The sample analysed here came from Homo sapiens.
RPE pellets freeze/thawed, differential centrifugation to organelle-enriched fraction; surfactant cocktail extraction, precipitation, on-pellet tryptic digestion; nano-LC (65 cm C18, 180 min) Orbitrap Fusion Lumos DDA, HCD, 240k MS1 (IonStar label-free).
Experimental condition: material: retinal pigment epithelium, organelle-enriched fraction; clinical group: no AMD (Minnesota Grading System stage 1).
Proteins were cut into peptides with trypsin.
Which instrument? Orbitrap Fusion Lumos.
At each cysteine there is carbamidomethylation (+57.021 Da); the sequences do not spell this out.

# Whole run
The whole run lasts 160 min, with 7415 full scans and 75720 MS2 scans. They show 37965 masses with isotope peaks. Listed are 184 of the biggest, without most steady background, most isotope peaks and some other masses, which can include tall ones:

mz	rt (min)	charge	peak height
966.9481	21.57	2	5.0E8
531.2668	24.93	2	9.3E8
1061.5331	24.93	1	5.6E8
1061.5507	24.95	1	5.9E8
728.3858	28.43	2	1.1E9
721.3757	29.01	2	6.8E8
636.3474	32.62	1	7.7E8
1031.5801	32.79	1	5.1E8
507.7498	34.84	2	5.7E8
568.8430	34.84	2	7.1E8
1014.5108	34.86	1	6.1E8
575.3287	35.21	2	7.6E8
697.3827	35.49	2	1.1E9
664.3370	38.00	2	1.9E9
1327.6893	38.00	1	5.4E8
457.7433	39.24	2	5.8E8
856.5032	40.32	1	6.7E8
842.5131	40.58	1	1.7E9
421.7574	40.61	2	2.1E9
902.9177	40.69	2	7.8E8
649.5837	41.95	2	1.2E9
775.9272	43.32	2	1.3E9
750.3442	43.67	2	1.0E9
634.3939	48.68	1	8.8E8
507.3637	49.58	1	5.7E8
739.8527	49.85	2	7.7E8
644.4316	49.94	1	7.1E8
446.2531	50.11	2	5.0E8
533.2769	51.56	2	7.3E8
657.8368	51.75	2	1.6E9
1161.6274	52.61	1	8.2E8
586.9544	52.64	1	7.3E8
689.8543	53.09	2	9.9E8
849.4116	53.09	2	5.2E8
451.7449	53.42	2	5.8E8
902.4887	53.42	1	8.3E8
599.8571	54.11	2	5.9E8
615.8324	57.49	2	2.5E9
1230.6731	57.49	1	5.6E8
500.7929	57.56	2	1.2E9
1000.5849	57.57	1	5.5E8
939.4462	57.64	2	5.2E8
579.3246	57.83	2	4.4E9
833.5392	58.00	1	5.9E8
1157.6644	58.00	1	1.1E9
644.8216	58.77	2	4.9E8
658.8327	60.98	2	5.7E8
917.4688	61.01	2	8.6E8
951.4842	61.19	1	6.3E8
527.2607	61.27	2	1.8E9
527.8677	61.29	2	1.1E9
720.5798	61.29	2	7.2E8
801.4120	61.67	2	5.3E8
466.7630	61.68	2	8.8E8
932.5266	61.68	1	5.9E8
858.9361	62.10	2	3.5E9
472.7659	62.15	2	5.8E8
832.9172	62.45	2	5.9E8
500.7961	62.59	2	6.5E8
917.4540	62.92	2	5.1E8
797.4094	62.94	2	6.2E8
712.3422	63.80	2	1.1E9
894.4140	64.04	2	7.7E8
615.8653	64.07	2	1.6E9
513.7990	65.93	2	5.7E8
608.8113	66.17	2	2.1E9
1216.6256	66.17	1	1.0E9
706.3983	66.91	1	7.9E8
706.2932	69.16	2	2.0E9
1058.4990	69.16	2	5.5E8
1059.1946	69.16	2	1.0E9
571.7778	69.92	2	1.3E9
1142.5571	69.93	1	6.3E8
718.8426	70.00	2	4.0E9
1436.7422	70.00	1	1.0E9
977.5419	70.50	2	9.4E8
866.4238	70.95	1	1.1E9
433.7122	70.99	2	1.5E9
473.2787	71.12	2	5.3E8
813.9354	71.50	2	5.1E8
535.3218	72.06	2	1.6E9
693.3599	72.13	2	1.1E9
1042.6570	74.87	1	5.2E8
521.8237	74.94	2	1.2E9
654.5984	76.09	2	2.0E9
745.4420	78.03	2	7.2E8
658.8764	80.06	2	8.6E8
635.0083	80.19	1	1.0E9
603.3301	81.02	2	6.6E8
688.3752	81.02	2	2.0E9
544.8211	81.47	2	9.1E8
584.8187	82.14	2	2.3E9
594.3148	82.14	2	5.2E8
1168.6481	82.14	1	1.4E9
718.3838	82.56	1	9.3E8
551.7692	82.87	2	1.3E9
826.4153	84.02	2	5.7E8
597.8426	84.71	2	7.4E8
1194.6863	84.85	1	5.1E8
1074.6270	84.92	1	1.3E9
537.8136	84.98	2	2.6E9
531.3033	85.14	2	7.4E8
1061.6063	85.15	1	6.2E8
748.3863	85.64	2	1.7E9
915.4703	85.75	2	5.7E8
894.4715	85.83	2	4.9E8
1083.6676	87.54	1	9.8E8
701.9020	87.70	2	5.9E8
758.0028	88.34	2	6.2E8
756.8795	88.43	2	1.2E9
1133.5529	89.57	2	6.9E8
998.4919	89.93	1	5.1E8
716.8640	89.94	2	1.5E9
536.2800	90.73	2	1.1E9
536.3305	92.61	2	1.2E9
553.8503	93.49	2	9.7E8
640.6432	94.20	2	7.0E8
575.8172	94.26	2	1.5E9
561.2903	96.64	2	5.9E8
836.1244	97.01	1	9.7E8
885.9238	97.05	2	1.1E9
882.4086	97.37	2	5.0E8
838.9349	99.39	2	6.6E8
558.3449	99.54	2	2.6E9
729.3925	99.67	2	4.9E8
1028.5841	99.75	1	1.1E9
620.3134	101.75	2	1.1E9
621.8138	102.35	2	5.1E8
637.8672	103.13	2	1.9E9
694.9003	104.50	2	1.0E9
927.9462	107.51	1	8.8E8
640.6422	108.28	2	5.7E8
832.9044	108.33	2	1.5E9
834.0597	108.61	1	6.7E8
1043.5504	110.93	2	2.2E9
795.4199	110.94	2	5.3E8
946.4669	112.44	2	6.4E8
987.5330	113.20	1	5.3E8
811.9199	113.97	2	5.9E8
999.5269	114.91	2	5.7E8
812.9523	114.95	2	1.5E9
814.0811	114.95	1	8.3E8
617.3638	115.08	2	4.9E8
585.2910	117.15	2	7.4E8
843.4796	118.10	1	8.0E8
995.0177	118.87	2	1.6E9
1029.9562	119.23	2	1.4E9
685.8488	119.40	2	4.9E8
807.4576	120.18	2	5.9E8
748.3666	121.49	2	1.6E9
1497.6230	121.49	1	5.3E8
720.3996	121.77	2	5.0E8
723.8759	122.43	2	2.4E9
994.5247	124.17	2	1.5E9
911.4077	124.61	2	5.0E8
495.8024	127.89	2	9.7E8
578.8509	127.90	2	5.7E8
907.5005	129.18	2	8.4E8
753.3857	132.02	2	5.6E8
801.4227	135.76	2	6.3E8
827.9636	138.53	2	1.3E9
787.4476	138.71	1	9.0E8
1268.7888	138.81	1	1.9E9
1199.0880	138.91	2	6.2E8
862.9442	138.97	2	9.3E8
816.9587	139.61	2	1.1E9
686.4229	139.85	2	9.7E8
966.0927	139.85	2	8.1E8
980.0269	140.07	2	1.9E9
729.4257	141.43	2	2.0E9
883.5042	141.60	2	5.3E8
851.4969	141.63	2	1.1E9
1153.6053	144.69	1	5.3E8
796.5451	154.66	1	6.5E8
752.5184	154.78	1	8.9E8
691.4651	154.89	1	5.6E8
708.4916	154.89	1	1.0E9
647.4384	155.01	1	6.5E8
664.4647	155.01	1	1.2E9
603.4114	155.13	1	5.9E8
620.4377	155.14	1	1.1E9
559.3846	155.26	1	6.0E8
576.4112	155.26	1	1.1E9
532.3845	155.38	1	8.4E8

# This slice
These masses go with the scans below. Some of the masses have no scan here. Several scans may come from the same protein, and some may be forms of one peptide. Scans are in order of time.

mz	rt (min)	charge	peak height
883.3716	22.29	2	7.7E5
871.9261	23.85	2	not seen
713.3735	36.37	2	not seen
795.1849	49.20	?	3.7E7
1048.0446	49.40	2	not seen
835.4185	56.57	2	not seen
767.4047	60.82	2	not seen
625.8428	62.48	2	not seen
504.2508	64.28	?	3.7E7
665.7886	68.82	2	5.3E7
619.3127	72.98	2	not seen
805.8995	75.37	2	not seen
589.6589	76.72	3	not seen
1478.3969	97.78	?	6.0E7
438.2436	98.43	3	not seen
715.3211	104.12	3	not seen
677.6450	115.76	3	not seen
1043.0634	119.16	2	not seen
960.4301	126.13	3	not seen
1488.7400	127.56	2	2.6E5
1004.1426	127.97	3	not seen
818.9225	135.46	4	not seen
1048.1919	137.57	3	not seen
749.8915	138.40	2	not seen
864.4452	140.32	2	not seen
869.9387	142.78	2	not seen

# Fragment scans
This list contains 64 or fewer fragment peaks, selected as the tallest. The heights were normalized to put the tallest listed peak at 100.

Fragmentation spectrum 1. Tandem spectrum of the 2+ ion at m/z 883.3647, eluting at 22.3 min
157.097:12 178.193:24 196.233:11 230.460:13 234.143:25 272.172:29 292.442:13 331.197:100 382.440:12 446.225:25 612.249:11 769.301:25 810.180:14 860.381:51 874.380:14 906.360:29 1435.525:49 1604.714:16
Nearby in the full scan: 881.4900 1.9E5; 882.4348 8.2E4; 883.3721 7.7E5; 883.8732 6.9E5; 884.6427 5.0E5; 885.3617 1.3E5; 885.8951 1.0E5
Labelled peaks:
  234.143 y2+ +SK
  331.197 y3+ +P
  446.225 y4+ +D
  860.381 y8+
  769.301 b7+
  906.360 b8+ +H
  1435.525 b13+
  157.097 a2+
Assignment: SPASCHEHPMADDPSK - 90%
Protein: Oxysterol-binding protein-related protein 10 (OSBPL10, Q9BXB5)

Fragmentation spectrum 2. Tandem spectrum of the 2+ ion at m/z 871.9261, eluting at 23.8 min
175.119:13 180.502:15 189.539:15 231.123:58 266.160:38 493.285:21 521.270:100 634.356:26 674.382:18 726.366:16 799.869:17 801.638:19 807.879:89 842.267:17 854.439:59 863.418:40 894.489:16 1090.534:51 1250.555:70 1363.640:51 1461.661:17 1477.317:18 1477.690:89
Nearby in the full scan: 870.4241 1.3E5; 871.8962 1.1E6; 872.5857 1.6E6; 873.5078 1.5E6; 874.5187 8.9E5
Labelled peaks:
  175.119 y1+ +R
  674.382 y5+
  1090.534 y9+
  1250.555 y10+ +C
  1363.640 y11+ +L
  1477.690 y12+ +N
  807.879 y13++ +H
  266.160 b2+ +KH
  493.285 b4+ +NL
  863.418 precursor-NH3++
Assignment: KHNLCGETEEEKIR - 99%
Protein: Glutathione S-transferase Mu 1 (GSTM1, P09488) (or a close relative)

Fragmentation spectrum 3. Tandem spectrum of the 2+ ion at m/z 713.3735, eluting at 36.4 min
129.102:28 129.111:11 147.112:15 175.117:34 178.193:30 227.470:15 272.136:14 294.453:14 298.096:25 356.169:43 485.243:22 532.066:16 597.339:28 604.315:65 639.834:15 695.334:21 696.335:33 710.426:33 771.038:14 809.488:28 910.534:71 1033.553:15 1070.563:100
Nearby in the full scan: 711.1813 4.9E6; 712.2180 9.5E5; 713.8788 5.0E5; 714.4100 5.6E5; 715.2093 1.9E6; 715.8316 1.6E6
Labelled peaks:
  175.117 y1+ +R
  597.339 y5+
  710.426 y6+ +L
  809.488 y7+ +V
  910.534 y8+ +T
  1070.563 y9+ +C
  604.315 y10++ +H
  639.834 y11++ +A
  356.169 b3+ +FAH
  298.096 int(HC)
  129.111 immonium R
Assignment: FAHCTVLTIAHR - 85% / FAHCTVITIAHR - 15%
Protein: ATP-binding cassette sub-family C member 4 (ABCC4, O15439) (or a close relative)

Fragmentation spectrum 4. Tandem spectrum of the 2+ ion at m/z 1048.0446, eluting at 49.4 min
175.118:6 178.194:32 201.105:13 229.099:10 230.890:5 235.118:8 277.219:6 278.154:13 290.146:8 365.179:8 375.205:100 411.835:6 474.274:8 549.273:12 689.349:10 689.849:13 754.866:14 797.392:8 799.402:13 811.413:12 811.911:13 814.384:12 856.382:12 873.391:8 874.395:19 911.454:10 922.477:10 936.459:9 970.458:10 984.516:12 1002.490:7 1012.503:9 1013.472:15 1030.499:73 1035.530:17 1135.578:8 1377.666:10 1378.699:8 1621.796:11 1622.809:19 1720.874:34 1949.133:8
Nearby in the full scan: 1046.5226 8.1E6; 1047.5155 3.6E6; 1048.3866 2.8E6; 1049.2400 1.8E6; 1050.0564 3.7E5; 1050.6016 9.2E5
Labelled peaks:
  278.154 y2+ +MK
  375.205 y3+ +P
  474.274 y4+ +V
  799.402 b6+
  936.459 b7+ +H
  1035.530 b8+ +V
  1377.666 b11+ +VQD
  689.349 b11++
  754.866 b12++ +M
  1621.796 b13+ +L
  811.413 b13++
  1720.874 b14+ +V
  689.849 b11++ 13C
  811.911 b13++ 13C
  1622.809 b13+ 13C
Assignment: KLYEQHHVVQDMLVPMK - 99%
Protein: Delta(24)-sterol reductase (DHCR24, Q15392)

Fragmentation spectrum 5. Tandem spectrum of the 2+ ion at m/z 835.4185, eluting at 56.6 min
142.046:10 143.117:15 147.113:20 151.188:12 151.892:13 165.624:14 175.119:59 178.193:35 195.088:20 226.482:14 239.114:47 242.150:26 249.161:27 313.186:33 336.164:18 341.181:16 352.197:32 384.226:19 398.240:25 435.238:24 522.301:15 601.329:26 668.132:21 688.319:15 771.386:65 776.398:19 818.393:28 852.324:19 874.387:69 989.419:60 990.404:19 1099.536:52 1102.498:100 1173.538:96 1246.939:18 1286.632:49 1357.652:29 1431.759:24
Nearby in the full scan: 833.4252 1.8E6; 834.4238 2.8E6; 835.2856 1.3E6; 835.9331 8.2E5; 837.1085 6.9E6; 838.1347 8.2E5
Labelled peaks:
  175.119 y1+ +R
  688.319 y6+
  874.387 y8+ +GE
  989.419 y9+ +D
  1102.498 y10+ +L
  1173.538 y11+ +A
  1286.632 y12+ +L
  1357.652 y13+ +A
  242.150 b3+ +AVA
  313.186 b4+ +A
  384.226 b5+ +A
  143.117 a2+
  195.088 int(GH)
Assignment: AVAAALALDGESTMGHR - 99%
Protein: Transmembrane protein 169 (TMEM169, Q96HH4)

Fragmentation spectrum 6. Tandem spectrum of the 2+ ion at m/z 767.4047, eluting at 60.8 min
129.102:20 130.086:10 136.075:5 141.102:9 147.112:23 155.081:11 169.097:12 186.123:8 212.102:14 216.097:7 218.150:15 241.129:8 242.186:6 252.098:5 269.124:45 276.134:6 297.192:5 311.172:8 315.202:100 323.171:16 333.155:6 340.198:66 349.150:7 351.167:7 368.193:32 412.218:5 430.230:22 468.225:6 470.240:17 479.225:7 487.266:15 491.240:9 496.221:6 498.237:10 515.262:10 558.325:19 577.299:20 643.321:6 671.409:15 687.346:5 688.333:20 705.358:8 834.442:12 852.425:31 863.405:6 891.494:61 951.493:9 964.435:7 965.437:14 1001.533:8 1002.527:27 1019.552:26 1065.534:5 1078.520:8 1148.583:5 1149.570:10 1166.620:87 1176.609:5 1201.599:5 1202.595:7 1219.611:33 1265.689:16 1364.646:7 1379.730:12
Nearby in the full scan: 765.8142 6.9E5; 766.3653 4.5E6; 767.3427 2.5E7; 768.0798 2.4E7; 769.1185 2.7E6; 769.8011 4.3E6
Labelled peaks:
  147.112 y1+ +K
  218.150 y2+ +A
  315.202 y3+ +P
  430.230 y4+ +D
  558.325 y5+ +K
  671.409 y6+ +L
  891.494 y8+ +GY
  1019.552 y9+ +Q
  1166.620 y10+ +F
  1265.689 y11+ +V
  1379.730 y12+ +N
  155.081 b2+ +GP
  269.124 b3+ +N
  368.193 b4+ +V
  515.262 b5+ +F
  643.321 b6+ +Q
  863.405 b8+ +GY
  1219.611 b11+ +LKD
  129.102 y1-H2O+
  130.086 y1-NH3+
  297.192 y3-H2O+
  412.218 y4-H2O+
  1001.533 y9-H2O+
  1002.527 y9-NH3+
  252.098 b3-NH3+
  351.167 b4-NH3+
  498.237 b5-NH3+
  1201.599 b11-H2O+
  1202.595 b11-NH3+
  241.129 a3+
  340.198 a4+
  487.266 a5+
  141.102 int(PA-CO)
  169.097 int(PA)
  212.102 int(PN)
  242.186 int(LK)
  276.134 int(FQ)
  311.172 int(PNV)
  333.155 int(FQG)
  349.150 int(QGY)
  496.221 int(FQGY)
  136.075 immonium Y
Assignment: GPNVFQGYLKDPAK - 99%
Protein: Long-chain-fatty-acid--CoA ligase 1 (ACSL1, P33121)

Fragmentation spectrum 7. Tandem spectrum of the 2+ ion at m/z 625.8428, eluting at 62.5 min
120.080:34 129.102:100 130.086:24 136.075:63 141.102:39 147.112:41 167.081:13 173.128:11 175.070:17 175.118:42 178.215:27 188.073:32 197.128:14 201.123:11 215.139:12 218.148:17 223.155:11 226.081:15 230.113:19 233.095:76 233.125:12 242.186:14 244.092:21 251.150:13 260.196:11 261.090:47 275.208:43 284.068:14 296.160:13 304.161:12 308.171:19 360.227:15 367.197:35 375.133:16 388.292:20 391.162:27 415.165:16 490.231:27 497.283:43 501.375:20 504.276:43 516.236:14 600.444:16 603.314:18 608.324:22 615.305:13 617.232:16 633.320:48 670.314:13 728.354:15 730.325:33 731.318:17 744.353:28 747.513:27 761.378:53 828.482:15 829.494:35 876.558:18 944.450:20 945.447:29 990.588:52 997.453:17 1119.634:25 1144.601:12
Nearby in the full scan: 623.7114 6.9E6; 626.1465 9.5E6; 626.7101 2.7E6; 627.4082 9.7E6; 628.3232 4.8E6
Labelled peaks:
  147.112 y1+ +K
  275.208 y2+ +K
  388.292 y3+ +I
  501.375 y4+ +L
  600.444 y5+ +V
  747.513 y6+ +F
  876.558 y7+ +E
  1119.634 y9+ +EN
  261.090 b2+ +ME
  375.133 b3+ +N
  129.102 y1-H2O+
  130.086 y1-NH3+
  233.095 a2+
  360.227 int(FVL)
  391.162 int(NEF)
  490.231 int(NEFV)
  120.080 immonium F
Assignment: MENEFVLIKK - 99%
Protein: Keratin, type II cytoskeletal 8 (KRT8, P05787) (or a close relative)

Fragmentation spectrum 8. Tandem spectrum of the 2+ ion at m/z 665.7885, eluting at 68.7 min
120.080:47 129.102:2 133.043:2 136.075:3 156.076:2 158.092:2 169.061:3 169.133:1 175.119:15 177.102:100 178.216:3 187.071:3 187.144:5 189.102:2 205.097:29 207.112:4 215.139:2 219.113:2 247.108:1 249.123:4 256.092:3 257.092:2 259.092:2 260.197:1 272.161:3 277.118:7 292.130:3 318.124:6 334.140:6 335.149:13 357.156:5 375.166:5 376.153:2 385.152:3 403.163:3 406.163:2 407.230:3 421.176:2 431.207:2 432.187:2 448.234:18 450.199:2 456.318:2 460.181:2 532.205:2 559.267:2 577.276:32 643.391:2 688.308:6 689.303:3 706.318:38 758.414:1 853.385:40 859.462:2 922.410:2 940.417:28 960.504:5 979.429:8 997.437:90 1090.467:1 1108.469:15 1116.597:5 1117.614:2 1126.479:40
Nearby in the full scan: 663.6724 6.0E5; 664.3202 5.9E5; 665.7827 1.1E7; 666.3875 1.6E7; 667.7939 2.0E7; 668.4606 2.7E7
Labelled peaks:
  175.119 y1+ +R
  335.149 y2+ +C
  448.234 y3+ +L
  577.276 y4+ +E
  706.318 y5+ +E
  853.385 y6+ +F
  940.417 y7+ +S
  997.437 y8+ +G
  1126.479 y9+ +E
  205.097 b2+ +GF
  334.140 b3+ +E
  158.092 y1-NH3+
  318.124 y2-NH3+
  431.207 y3-NH3+
  559.267 y4-H2O+
  688.308 y5-H2O+
  922.410 y7-H2O+
  979.429 y8-H2O+
  1108.469 y9-H2O+
  460.181 b5-H2O+
  177.102 a2+
  169.061 int(EG-H2O)
  187.071 int(EG)
  249.123 int(FE-CO)
  259.092 int(EE)
  277.118 int(FE)
  292.130 int(GSF)
  385.152 int(ELC-H2O)
  403.163 int(ELC)
  406.163 int(FEE)
  532.205 int(EELC)
  120.080 immonium F
  133.043 immonium C(cam)
Assignment: GFEGSFEELCR - 99%
Protein: Long-chain-fatty-acid--CoA ligase 1 (ACSL1, P33121)

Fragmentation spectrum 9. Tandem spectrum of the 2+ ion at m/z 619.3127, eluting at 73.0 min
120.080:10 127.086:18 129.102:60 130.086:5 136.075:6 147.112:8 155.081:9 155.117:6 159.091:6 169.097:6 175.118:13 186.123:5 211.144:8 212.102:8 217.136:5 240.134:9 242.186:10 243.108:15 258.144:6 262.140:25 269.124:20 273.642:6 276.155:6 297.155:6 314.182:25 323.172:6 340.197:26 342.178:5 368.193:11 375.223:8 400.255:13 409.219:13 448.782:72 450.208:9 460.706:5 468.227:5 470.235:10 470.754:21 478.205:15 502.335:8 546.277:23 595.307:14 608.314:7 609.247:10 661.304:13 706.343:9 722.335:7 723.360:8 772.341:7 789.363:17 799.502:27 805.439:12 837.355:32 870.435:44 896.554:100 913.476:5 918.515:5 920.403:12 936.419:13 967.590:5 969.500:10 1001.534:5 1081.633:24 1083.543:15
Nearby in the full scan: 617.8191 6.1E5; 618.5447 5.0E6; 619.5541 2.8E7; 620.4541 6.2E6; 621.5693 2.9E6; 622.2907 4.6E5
Relative to scan 6, the neutral mass is about 296.18 Da lighter. Shared peaks include scan 6's b2+, b3+ and b4+. Moved by the same mass: that scan's y5+ to 262.140 (y2+ here), y6+ to 375.223 (y3+ here), y8+ to 595.307 (y5+ here), y9+ to 723.360 (y6+ here), y10+ to 870.435 (y7+ here).
Labelled peaks:
  262.140 y2+ +KD
  375.223 y3+ +L
  595.307 y5+ +GY
  723.360 y6+ +Q
  870.435 y7+ +F
  969.500 y8+ +V
  1083.543 y9+ +N
  155.081 b2+ +GP
  269.124 b3+ +N
  368.193 b4+ +V
  706.343 y6-NH3+
  127.086 a2+
  340.197 a4+
  120.080 immonium F
  136.075 immonium Y
Assignment: GPNVFQGYLKD - 99%
Protein: Long-chain-fatty-acid--CoA ligase 1 (ACSL1, P33121)

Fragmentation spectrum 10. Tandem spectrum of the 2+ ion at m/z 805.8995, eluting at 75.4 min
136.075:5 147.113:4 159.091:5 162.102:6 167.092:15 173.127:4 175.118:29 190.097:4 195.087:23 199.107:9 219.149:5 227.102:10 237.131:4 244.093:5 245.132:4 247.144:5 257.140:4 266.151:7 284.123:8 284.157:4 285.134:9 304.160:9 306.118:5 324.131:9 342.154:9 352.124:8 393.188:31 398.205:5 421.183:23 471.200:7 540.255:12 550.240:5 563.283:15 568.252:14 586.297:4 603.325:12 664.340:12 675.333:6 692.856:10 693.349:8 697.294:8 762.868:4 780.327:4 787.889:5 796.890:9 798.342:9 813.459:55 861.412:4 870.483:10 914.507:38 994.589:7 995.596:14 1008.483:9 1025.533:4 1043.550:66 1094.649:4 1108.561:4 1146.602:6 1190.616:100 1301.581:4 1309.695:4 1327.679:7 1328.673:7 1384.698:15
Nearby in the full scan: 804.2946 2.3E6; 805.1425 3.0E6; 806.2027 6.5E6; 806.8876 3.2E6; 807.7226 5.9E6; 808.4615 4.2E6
Labelled peaks:
  175.118 y1+ +R
  304.160 y2+ +E
  603.325 y4+ +WI
  813.459 y6+ +PI
  914.507 y7+ +T
  1043.550 y8+ +E
  1190.616 y9+ +F
  1327.679 y10+ +H
  664.340 y10++
  1384.698 y11+ +G
  692.856 y11++
  227.102 b2+ +PE
  284.123 b3+ +G
  421.183 b4+ +H
  568.252 b5+ +F
  697.294 b6+ +E
  798.342 b7+ +T
  1008.483 b9+ +PI
  586.297 y4-NH3+
  1025.533 y8-H2O+
  550.240 b5-H2O+
  780.327 b7-H2O+
  199.107 a2+
  393.188 a4+
  540.255 a5+
  796.890 precursor-H2O++
  167.092 int(GH-CO)
  195.087 int(GH)
  257.140 int(HF-CO)
  285.134 int(HF)
  306.118 int(EGH-H2O)
  324.131 int(EGH)
  342.154 int(GHF)
  471.200 int(EGHF)
  159.091 immonium W
  1328.673 y10+ 13C
Assignment: PEGHFETPIWIER - 99%
Protein: Neutral alpha-glucosidase AB (GANAB, Q14697)

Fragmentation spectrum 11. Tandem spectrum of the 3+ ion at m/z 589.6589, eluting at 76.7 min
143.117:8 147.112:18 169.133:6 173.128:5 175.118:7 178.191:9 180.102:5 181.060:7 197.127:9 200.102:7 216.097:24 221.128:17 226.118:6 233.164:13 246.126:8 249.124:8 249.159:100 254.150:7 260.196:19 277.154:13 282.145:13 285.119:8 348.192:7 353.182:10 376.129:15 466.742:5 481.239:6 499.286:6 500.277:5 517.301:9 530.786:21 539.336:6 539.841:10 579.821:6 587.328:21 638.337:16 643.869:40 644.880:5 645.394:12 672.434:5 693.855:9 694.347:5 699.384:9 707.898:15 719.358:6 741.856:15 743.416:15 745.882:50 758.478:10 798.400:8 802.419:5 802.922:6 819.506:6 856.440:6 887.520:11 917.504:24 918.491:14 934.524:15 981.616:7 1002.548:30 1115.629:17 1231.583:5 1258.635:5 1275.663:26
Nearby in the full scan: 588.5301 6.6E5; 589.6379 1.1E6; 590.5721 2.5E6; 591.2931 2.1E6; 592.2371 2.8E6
Labelled peaks:
  147.112 y1+ +K
  530.786 y8++
  587.328 y9++ +L
  643.869 y10++ +I
  707.898 y11++ +Q
  743.416 y12++ +A
  282.145 b3+ +[Gln->pyro-Glu]-QAV
  353.182 b4+ +A
  481.239 b5+ +Q
  699.384 y11-NH3++
  802.419 b14-NH3++
  254.150 a3+
  802.922 b14-NH3++ 13C
Assignment: [Gln->pyro-Glu]-QAVAQILPFRDQNRK - 90%
Protein: GDH/6PGL endoplasmic bifunctional protein (H6PD, O95479)
Apparently also in the isolation window: YISQCIDEIKQELK [z=3] - y2+ 260.196, b2+ 277.154, y4+ 517.301, y5+ 645.394, y6+ 758.478, y7+ 887.520, y8+ 1002.548, y9+ 1115.629, y10+ 1275.663

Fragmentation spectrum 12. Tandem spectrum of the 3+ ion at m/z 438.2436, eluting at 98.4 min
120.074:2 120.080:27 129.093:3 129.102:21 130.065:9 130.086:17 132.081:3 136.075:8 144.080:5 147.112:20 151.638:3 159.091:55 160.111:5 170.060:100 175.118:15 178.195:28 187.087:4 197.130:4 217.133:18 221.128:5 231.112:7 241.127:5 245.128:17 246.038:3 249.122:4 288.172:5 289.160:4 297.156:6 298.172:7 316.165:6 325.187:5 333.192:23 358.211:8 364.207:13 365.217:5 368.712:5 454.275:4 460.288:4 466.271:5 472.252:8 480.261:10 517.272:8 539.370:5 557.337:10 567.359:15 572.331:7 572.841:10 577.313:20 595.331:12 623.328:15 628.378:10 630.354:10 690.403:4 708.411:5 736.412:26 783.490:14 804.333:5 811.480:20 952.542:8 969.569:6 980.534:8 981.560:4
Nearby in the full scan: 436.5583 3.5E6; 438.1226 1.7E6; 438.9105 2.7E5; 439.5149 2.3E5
Labelled peaks: no ion series assigned
Assignment: no confident match

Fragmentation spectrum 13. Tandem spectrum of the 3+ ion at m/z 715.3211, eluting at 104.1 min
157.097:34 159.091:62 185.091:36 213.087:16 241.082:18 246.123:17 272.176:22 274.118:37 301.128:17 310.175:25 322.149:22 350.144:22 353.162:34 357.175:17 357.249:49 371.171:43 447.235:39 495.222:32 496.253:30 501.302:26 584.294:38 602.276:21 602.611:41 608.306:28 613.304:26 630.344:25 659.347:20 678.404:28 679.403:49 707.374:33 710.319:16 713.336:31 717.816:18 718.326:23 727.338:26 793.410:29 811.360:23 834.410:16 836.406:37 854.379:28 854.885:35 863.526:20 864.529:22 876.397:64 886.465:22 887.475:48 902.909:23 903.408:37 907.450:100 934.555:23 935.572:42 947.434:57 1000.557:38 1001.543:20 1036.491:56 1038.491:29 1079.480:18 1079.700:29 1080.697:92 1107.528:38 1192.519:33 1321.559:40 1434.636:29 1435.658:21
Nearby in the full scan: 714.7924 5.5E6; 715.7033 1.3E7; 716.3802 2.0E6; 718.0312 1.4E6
Labelled peaks:
  310.175 y2+ +YK
  447.235 y3+ +H
  584.294 y4+ +H
  713.336 y5+ +E
  357.175 y5++
  876.397 y6+ +Y
  947.434 y7+ +A
  1192.519 y9+ +NM
  1321.559 y10+ +E
  1434.636 y11+ +L
  854.379 y13++ +SW
  902.909 y14++ +P
  602.276 y14+++
  241.082 b2+ +[Gln->pyro-Glu]-QE
  710.319 b6+
  213.087 a2+
  353.162 int(PSW-H2O)
  371.171 int(PSW)
  727.338 int(PSWLEN)
  159.091 immonium W
  602.611 y14+++ 13C
  854.885 y13++ 13C
  903.408 y14++ 13C
Assignment: [Gln->pyro-Glu]-QEVPSWLENMAYEHHYK - 99%
Protein: ATP-dependent RNA helicase DDX3X (DDX3X, O00571) (or a close relative)

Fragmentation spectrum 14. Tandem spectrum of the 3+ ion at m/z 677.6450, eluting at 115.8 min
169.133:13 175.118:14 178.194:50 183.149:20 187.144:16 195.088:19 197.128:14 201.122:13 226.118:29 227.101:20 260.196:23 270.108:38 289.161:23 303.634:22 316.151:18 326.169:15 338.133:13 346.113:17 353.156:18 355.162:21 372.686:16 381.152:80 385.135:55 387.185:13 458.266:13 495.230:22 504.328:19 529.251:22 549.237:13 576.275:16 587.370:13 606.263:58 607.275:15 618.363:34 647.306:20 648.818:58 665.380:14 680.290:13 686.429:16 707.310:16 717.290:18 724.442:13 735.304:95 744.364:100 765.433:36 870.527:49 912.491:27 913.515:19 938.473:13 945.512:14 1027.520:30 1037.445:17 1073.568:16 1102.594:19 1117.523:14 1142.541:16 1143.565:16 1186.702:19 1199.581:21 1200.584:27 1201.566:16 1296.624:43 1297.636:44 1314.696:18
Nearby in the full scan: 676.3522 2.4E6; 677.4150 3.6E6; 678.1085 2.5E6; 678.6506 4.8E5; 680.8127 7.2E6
Labelled peaks:
  260.196 y2+ +IK
  187.144 y3++ +L
  504.328 y4+ +M
  618.363 y5+ +N
  765.433 y6+ +F
  912.491 y7+ +F
  1027.520 y8+ +D
  1142.541 y9+ +D
  1199.581 y10+ +G
  1296.624 y11+ +P
  648.818 y11++
  195.088 b2+ +GH
  381.152 b4+ +GE
  606.263 b6+ +PQ
  303.634 b6++
  735.304 b7+ +E
  717.290 b7-H2O+
  353.156 a4+
  707.310 a7+
  270.108 int(PGD)
  355.162 int(EPQ)
  385.135 int(PGDD)
  1200.584 y10+ 13C
  1297.636 y11+ 13C
Assignment: GHGEPQEPGDDFFNMLIK - 99%
Protein: G-protein-signaling modulator 1 (GPSM1, Q86YR5)

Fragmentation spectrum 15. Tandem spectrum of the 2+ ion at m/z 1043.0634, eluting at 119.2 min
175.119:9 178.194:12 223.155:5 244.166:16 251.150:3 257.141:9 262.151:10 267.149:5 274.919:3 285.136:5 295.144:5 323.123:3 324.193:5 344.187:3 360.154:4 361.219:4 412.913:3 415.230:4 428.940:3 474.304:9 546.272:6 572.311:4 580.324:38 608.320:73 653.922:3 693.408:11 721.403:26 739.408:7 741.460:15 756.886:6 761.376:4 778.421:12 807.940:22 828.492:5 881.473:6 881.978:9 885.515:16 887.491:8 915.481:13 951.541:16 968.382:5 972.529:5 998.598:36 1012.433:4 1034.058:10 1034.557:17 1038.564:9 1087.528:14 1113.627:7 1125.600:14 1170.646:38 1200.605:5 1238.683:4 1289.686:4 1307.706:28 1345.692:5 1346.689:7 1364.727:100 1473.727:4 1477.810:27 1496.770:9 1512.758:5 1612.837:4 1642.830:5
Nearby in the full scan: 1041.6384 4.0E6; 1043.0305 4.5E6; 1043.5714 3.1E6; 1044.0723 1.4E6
Labelled peaks:
  175.119 y1+ +R
  262.151 y2+ +S
  361.219 y3+ +V
  474.304 y4+ +L
  741.460 y7+ +PAV
  828.492 y8+ +S
  885.515 y9+ +G
  998.598 y10+ +L
  1113.627 y11+ +D
  1170.646 y12+ +G
  1307.706 y13+ +H
  1364.727 y14+ +G
  1477.810 y15+ +I
  739.408 y15++
  807.940 y16++ +H
  881.473 y17++ +F
  324.193 b3+ +[Gln->pyro-Glu]-QLV
  608.320 b5+ +FH
  721.403 b6+ +I
  778.421 b7+ +G
  915.481 b8+ +H
  1087.528 b10+ +GD
  1200.605 b11+ +L
  1512.758 b15+
  756.886 b15++
  1289.686 y13-H2O+
  580.324 a5+
  693.408 a6+
  887.491 a8+
  1034.058 precursor-H2O++
  1034.557 precursor-NH3++
  223.155 int(HI-CO)
  251.150 int(HI)
  257.141 int(FH-CO)
  285.136 int(FH)
  881.978 y17++ 13C
Assignment: [Gln->pyro-Glu]-QLVFHIGHGDLGSPAVLVSR - 99%
Protein: GDH/6PGL endoplasmic bifunctional protein (H6PD, O95479)
Apparently also in the isolation window: LFETVEELSSPLTAHVTGR [z=2] - y9+ 951.541, y10+ 1038.564, y11+ 1125.600, y12+ 1238.683, b12+ 1345.692, y14+ 1496.770

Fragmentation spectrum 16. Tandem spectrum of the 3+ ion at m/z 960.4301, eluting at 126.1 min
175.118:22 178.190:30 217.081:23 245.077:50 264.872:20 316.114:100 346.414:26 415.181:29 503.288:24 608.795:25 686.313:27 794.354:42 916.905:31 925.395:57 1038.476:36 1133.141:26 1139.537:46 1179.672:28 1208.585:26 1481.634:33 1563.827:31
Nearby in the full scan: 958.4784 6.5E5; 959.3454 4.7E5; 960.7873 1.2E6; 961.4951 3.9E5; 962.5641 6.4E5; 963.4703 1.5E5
Labelled peaks:
  503.288 y4+
  794.354 y6+ +MC
  925.395 y7+ +M
  1038.476 y8+ +L
  1139.537 y9+ +T
  245.077 b2+ +DE
  316.114 b3+ +A
  415.181 b4+ +V
  1208.585 b11+
  217.081 a2+
Assignment: DEAVMLVNHQATGDVCTLMMCLQDK - 90%
Protein: Acyl-CoA:lysophosphatidylglycerol acyltransferase 1 (LPGAT1, Q92604)

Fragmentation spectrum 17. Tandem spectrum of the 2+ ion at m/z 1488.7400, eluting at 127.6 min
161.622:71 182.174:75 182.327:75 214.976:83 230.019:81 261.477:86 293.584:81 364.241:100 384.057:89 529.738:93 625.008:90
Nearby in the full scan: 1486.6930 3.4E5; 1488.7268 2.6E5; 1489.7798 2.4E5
Labelled peaks:
  364.241 b3+ +HIL
Assignment: HILANECDLMESIEPDVVKPHLTSTK - 60%
Protein: Ras-related protein Rab-38 (RAB38, P57729), if the peptide is right

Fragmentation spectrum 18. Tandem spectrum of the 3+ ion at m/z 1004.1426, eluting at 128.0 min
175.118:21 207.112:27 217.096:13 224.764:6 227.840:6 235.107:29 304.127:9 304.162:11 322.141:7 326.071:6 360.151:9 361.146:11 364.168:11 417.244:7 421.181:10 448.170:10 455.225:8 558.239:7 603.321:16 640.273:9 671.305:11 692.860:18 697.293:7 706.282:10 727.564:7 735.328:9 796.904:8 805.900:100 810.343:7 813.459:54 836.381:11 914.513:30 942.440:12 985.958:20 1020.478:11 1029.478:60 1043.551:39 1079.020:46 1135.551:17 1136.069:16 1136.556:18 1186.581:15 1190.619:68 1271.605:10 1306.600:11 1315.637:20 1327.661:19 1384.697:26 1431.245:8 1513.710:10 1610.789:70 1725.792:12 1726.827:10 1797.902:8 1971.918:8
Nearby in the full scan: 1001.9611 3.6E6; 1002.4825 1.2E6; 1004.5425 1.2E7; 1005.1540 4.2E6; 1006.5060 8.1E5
Relative to scan 10, this peptide measures about 1399.62 Da heavier. The peaks in common include scan 10's y4+, y6+, y7+, y8+, y9+, y10+, y11+ and y11++.
Labelled peaks:
  175.118 y1+ +R
  304.162 y2+ +E
  417.244 y3+ +I
  603.321 y4+ +W
  813.459 y6+ +PI
  914.513 y7+ +T
  1043.551 y8+ +E
  1190.619 y9+ +F
  1327.661 y10+ +H
  1384.697 y11+ +G
  692.860 y11++
  1610.789 y13+ +PE
  805.900 y13++
  1725.792 y14+ +D
  942.440 y16++ +SA
  985.958 y17++ +S
  1029.478 y18++ +S
  1079.020 y19++ +V
  1135.551 y20++ +L
  1271.605 y23++ +GNT
  235.107 b2+ +FS
  640.273 b6+
  796.904 y13-H2O++
  1020.478 y18-H2O++
  1306.600 y24-NH3++
  217.096 b2-H2O+
  364.168 b3-H2O+
  836.381 b8-H2O+
  207.112 a2+
  304.127 int(SFS-H2O)
  322.141 int(SFS)
  360.151 int(SGNT)
  421.181 int(PEGH)
  697.293 int(PEGHFE)
Assignment: FSFSGNTLVSSSADPEGHFETPIWIER - 99%
Protein: Neutral alpha-glucosidase AB (GANAB, Q14697)

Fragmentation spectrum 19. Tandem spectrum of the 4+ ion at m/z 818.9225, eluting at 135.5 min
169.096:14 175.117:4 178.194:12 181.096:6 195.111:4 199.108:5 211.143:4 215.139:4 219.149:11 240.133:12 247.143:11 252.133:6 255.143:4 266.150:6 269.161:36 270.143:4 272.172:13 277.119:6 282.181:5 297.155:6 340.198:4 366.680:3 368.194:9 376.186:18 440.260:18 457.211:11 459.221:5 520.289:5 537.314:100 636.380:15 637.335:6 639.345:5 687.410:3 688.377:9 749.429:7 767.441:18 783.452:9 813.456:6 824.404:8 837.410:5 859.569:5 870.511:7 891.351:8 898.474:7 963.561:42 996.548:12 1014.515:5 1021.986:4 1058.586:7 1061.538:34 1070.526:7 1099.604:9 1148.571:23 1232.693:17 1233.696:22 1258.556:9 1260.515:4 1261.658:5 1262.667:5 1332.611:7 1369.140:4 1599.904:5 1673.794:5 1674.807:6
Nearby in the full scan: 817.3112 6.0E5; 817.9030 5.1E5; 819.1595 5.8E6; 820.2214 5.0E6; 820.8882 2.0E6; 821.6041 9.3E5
Labelled peaks:
  175.117 y1+ +R
  272.172 y2+ +P
  440.260 y4+ +PA
  537.314 y5+ +P
  269.161 y5++
  636.380 y6+ +V
  783.452 y7+ +F
  898.474 y8+ +D
  1070.526 y10+ +GN[Deamidated]
  1332.611 y12+ +DF
  1673.794 y15+ +PLM
  837.410 y15++
  767.441 b9+
  963.561 b11+ +PV
  1232.693 b14+ +PTA
  1599.904 b19+
  255.143 y2-NH3+
  520.289 y5-NH3+
  340.198 b8-NH3++
  749.429 b9-H2O+
  169.096 int(PA)
  181.096 int(PT-H2O)
  195.111 int(PP)
  199.108 int(PT)
  211.143 int(PL)
  219.149 int(FV-CO)
  240.133 int(PAA)
  247.143 int(FV)
  252.133 int(PTA-H2O)
  266.150 int(PPA)
  270.143 int(PTA)
  282.181 int(APL)
  297.155 int(PAAG)
  368.194 int(PAAGA)
  457.211 int(PLMD)
  459.221 int(DFVP)
  1233.696 b14+ 13C
  1674.807 y15+ 13C
Assignment: KPAAGLSAAPVPTAPAAGAPLMDFGN[Deamidated]DFVPPAPR - 85%
Protein: Reticulon-4 (RTN4, Q9NQC3)

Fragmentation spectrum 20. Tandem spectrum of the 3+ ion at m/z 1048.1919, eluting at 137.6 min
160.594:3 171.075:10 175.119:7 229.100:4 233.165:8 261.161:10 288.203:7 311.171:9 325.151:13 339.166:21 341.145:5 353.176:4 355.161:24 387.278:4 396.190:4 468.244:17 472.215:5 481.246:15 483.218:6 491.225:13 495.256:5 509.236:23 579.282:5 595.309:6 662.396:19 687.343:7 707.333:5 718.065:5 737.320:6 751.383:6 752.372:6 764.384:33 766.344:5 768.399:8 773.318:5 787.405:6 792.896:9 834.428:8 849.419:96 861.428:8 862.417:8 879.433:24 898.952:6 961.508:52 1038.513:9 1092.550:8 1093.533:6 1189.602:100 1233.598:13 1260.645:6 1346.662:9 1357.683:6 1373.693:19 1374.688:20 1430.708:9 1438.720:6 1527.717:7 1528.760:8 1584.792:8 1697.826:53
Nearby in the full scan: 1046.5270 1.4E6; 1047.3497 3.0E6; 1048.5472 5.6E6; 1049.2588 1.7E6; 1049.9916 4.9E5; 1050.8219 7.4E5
Labelled peaks:
  175.119 y1+ +R
  288.203 y2+ +L
  387.278 y3+ +V
  662.396 y5+ +FQ
  961.508 y8+ +PSD
  1092.550 y9+ +M
  1189.602 y10+ +P
  595.309 y10++
  1260.645 y11+ +A
  1373.693 y12+ +P[Oxidation]
  687.343 y12++
  1430.708 y13+ +G
  764.384 y14++ +P
  1584.792 y15+ +G
  792.896 y15++
  1697.826 y16+ +P[Oxidation]
  849.419 y16++
  898.952 y17++ +V
  261.161 b2+ +LF
  495.256 b4+ +FS
  751.383 b6+ +QQ
  879.433 b7+ +Q
  1233.598 b10+ +PEQ
  1346.662 b11+ +L
  707.333 y13-NH3++
  861.428 b7-H2O+
  862.417 b7-NH3+
  233.165 a2+
  171.075 int(P[Oxidation]G)
  229.100 int(PM)
  325.151 int(P[Oxidation]GPG)
  339.166 int(PGP[Oxidation]A)
  355.161 int(QPE)
  468.244 int(PEQL)
  472.215 int(SQQQ)
  483.218 int(QQPE)
  491.225 int(FSQQ)
  509.236 int(P[Oxidation]GPGP[Oxidation]A)
  1374.688 y12+ 13C
Assignment: LFFSQQQPEQLVP[Oxidation]GPGP[Oxidation]APMPSDFQVLR - 80% / LFFSQQQPEQLVP[Oxidation]GP[Oxidation]GPAPMPSDFQVLR - 10%
Protein: GDH/6PGL endoplasmic bifunctional protein (H6PD, O95479)

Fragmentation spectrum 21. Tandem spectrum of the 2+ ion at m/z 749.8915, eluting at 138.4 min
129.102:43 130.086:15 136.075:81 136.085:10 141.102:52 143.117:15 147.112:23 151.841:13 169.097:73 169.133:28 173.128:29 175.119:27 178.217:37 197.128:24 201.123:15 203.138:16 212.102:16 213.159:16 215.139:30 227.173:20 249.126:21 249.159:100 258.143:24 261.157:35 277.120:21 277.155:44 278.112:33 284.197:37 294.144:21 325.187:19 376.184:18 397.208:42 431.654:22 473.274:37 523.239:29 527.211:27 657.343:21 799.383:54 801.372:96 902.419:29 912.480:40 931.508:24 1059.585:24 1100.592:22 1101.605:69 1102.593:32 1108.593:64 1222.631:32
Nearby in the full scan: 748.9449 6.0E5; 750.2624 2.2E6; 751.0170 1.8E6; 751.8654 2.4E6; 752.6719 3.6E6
Labelled peaks:
  147.112 y1+ +K
  261.157 y2+ +N
  523.239 y4+ +MM
  799.383 y6+ +YI
  912.480 y7+ +I
  1108.593 y9+ +PV
  1222.631 y10+ +N
  277.155 b2+ +IY
  129.102 y1-H2O+
  130.086 y1-NH3+
  249.159 a2+
  473.274 int(PVIY)
  136.075 immonium Y
Assignment: IYNPVIYIMMNK - 99%
Protein: Rhodopsin (RHO, P08100)

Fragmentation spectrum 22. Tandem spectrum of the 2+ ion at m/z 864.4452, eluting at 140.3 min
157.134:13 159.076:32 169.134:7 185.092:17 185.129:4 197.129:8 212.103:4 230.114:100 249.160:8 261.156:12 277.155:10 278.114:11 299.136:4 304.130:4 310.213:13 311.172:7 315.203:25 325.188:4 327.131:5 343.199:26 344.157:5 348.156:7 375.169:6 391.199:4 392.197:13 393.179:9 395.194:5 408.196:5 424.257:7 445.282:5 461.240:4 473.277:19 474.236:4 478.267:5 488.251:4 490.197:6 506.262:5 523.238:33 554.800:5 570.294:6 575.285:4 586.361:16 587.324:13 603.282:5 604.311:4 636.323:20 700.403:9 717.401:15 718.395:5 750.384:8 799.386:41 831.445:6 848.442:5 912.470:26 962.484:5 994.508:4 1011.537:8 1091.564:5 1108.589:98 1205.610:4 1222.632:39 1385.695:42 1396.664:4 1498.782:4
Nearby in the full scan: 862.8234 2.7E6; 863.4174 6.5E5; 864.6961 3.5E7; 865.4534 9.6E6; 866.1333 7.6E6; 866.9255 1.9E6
Against scan 21, this peptide measures about 229.11 Da heavier. Recurring here: that scan's y2+, y4+, y6+, y7+, y9+ and y10+. Shifted by that mass: that scan's b2+ to 506.262 (b5+ here).
Labelled peaks:
  261.156 y2+ +NK
  392.197 y3+ +M
  523.238 y4+ +M
  636.323 y5+ +I
  799.386 y6+ +Y
  912.470 y7+ +I
  1011.537 y8+ +V
  1108.589 y9+ +P
  554.800 y9++
  1222.632 y10+ +N
  1385.695 y11+ +Y
  1498.782 y12+ +I
  159.076 b2+ +SA
  230.114 b3+ +A
  343.199 b4+ +I
  506.262 b5+ +Y
  375.169 y3-NH3+
  994.508 y8-NH3+
  1091.564 y9-NH3+
  1205.610 y10-NH3+
  212.103 b3-H2O+
  325.188 b4-H2O+
  488.251 b5-H2O+
  603.282 b6-NH3+
  315.203 a4+
  478.267 a5+
  157.134 int(AI-CO)
  169.134 int(PV-CO)
  185.129 int(AI)
  197.129 int(PV)
  249.160 int(IY-CO)
  277.155 int(IY)
  278.114 int(YN)
  310.213 int(PVI)
  311.172 int(NPV)
  391.199 int(IYN)
  408.196 int(YIM)
  424.257 int(NPVI)
  473.277 int(PVIY)
  474.236 int(YNPV)
  586.361 int(PVIYI)
  717.401 int(PVIYIM)
Assignment: SAAIYNPVIYIMMNK - 99%
Protein: Rhodopsin (RHO, P08100)

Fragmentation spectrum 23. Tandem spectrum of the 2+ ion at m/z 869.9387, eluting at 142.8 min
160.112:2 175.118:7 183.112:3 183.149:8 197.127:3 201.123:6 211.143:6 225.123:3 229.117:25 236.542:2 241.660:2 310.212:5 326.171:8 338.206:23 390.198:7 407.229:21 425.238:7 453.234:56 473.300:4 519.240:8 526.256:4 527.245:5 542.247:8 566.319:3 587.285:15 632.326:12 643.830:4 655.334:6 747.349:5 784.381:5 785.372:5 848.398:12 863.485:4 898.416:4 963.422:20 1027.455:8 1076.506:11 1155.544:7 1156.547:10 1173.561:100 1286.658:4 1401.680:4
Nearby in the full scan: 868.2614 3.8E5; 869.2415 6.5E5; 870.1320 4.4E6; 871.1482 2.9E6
Labelled peaks:
  390.198 y3+ +NEK
  519.240 y4+ +E
  632.326 y5+ +L
  747.349 y6+ +D
  848.398 y7+ +T
  963.422 y8+ +D
  1076.506 y9+ +L
  1173.561 y10+ +P
  587.285 y10++
  1286.658 y11+ +L
  643.830 y11++
  1401.680 y12+ +D
  225.123 b2+ +[Gln->pyro-Glu]-QL
  338.206 b3+ +L
  453.234 b4+ +D
  566.319 b5+ +L
  1155.544 y10-H2O+
  1156.547 y10-NH3+
  197.127 a2+
  310.212 a3+
  425.238 a4+
  183.149 int(LP-CO)
  201.123 int(LD-CO)
  211.143 int(LP)
  229.117 int(LD)
  326.171 int(DLP)
  542.247 int(PLDTD)
Assignment: [Gln->pyro-Glu]-QLLDLPLDTDLENEK - 99%
Protein: Centromere/kinetochore protein zw10 homolog (ZW10, O43264)

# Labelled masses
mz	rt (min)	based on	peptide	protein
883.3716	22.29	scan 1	SPASCHEHPMADDPSK	OSBPL10
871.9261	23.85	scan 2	KHNLCGETEEEKIR	GSTM1 (or a close relative)
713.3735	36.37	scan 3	FAHCTVLTIAHR	ABCC4 (or a close relative)
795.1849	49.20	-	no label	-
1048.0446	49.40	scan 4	KLYEQHHVVQDMLVPMK	DHCR24
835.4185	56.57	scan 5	AVAAALALDGESTMGHR	TMEM169
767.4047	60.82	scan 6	GPNVFQGYLKDPAK	ACSL1
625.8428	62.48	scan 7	MENEFVLIKK	KRT8 (or a close relative)
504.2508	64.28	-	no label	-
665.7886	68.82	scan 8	GFEGSFEELCR	ACSL1
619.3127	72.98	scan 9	GPNVFQGYLKD	ACSL1
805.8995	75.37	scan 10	PEGHFETPIWIER	GANAB
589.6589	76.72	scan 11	[Gln->pyro-Glu]-QAVAQILPFRDQNRK	H6PD
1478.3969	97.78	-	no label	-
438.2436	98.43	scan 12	no label	-
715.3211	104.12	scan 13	[Gln->pyro-Glu]-QEVPSWLENMAYEHHYK	DDX3X (or a close relative)
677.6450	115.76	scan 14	GHGEPQEPGDDFFNMLIK	GPSM1
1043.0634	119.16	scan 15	[Gln->pyro-Glu]-QLVFHIGHGDLGSPAVLVSR	H6PD
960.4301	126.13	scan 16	DEAVMLVNHQATGDVCTLMMCLQDK	LPGAT1
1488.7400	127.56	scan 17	HILANECDLMESIEPDVVKPHLTSTK (uncertain)	RAB38, if the peptide is right
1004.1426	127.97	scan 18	FSFSGNTLVSSSADPEGHFETPIWIER	GANAB
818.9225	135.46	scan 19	KPAAGLSAAPVPTAPAAGAPLMDFGN[Deamidated]DFVPPAPR	RTN4
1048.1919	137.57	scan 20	LFFSQQQPEQLVP[Oxidation]GPGP[Oxidation]APMPSDFQVLR (site uncertain)	H6PD
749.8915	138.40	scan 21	IYNPVIYIMMNK	RHO
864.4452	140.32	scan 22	SAAIYNPVIYIMMNK	RHO
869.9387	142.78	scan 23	[Gln->pyro-Glu]-QLLDLPLDTDLENEK	ZW10

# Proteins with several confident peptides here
- Scans 6, 8 and 9: 3 peptides of Long-chain-fatty-acid--CoA ligase 1 (ACSL1, P33121). These scans cover residues 512-525 and 616-626 of its 698 residues.
- Scans 10 and 18: 2 peptides of Neutral alpha-glucosidase AB (GANAB, Q14697). These scans cover residues 865-891 of its 944 residues.
- Scans 11, 15 and 20: 3 peptides of GDH/6PGL endoplasmic bifunctional protein (H6PD, O95479). These scans cover residues 209-223, 397-416 and 520-547 of its 791 residues.
- Scans 21 and 22: 2 peptides of Rhodopsin (RHO, P08100). These scans cover residues 297-311 of its 348 residues.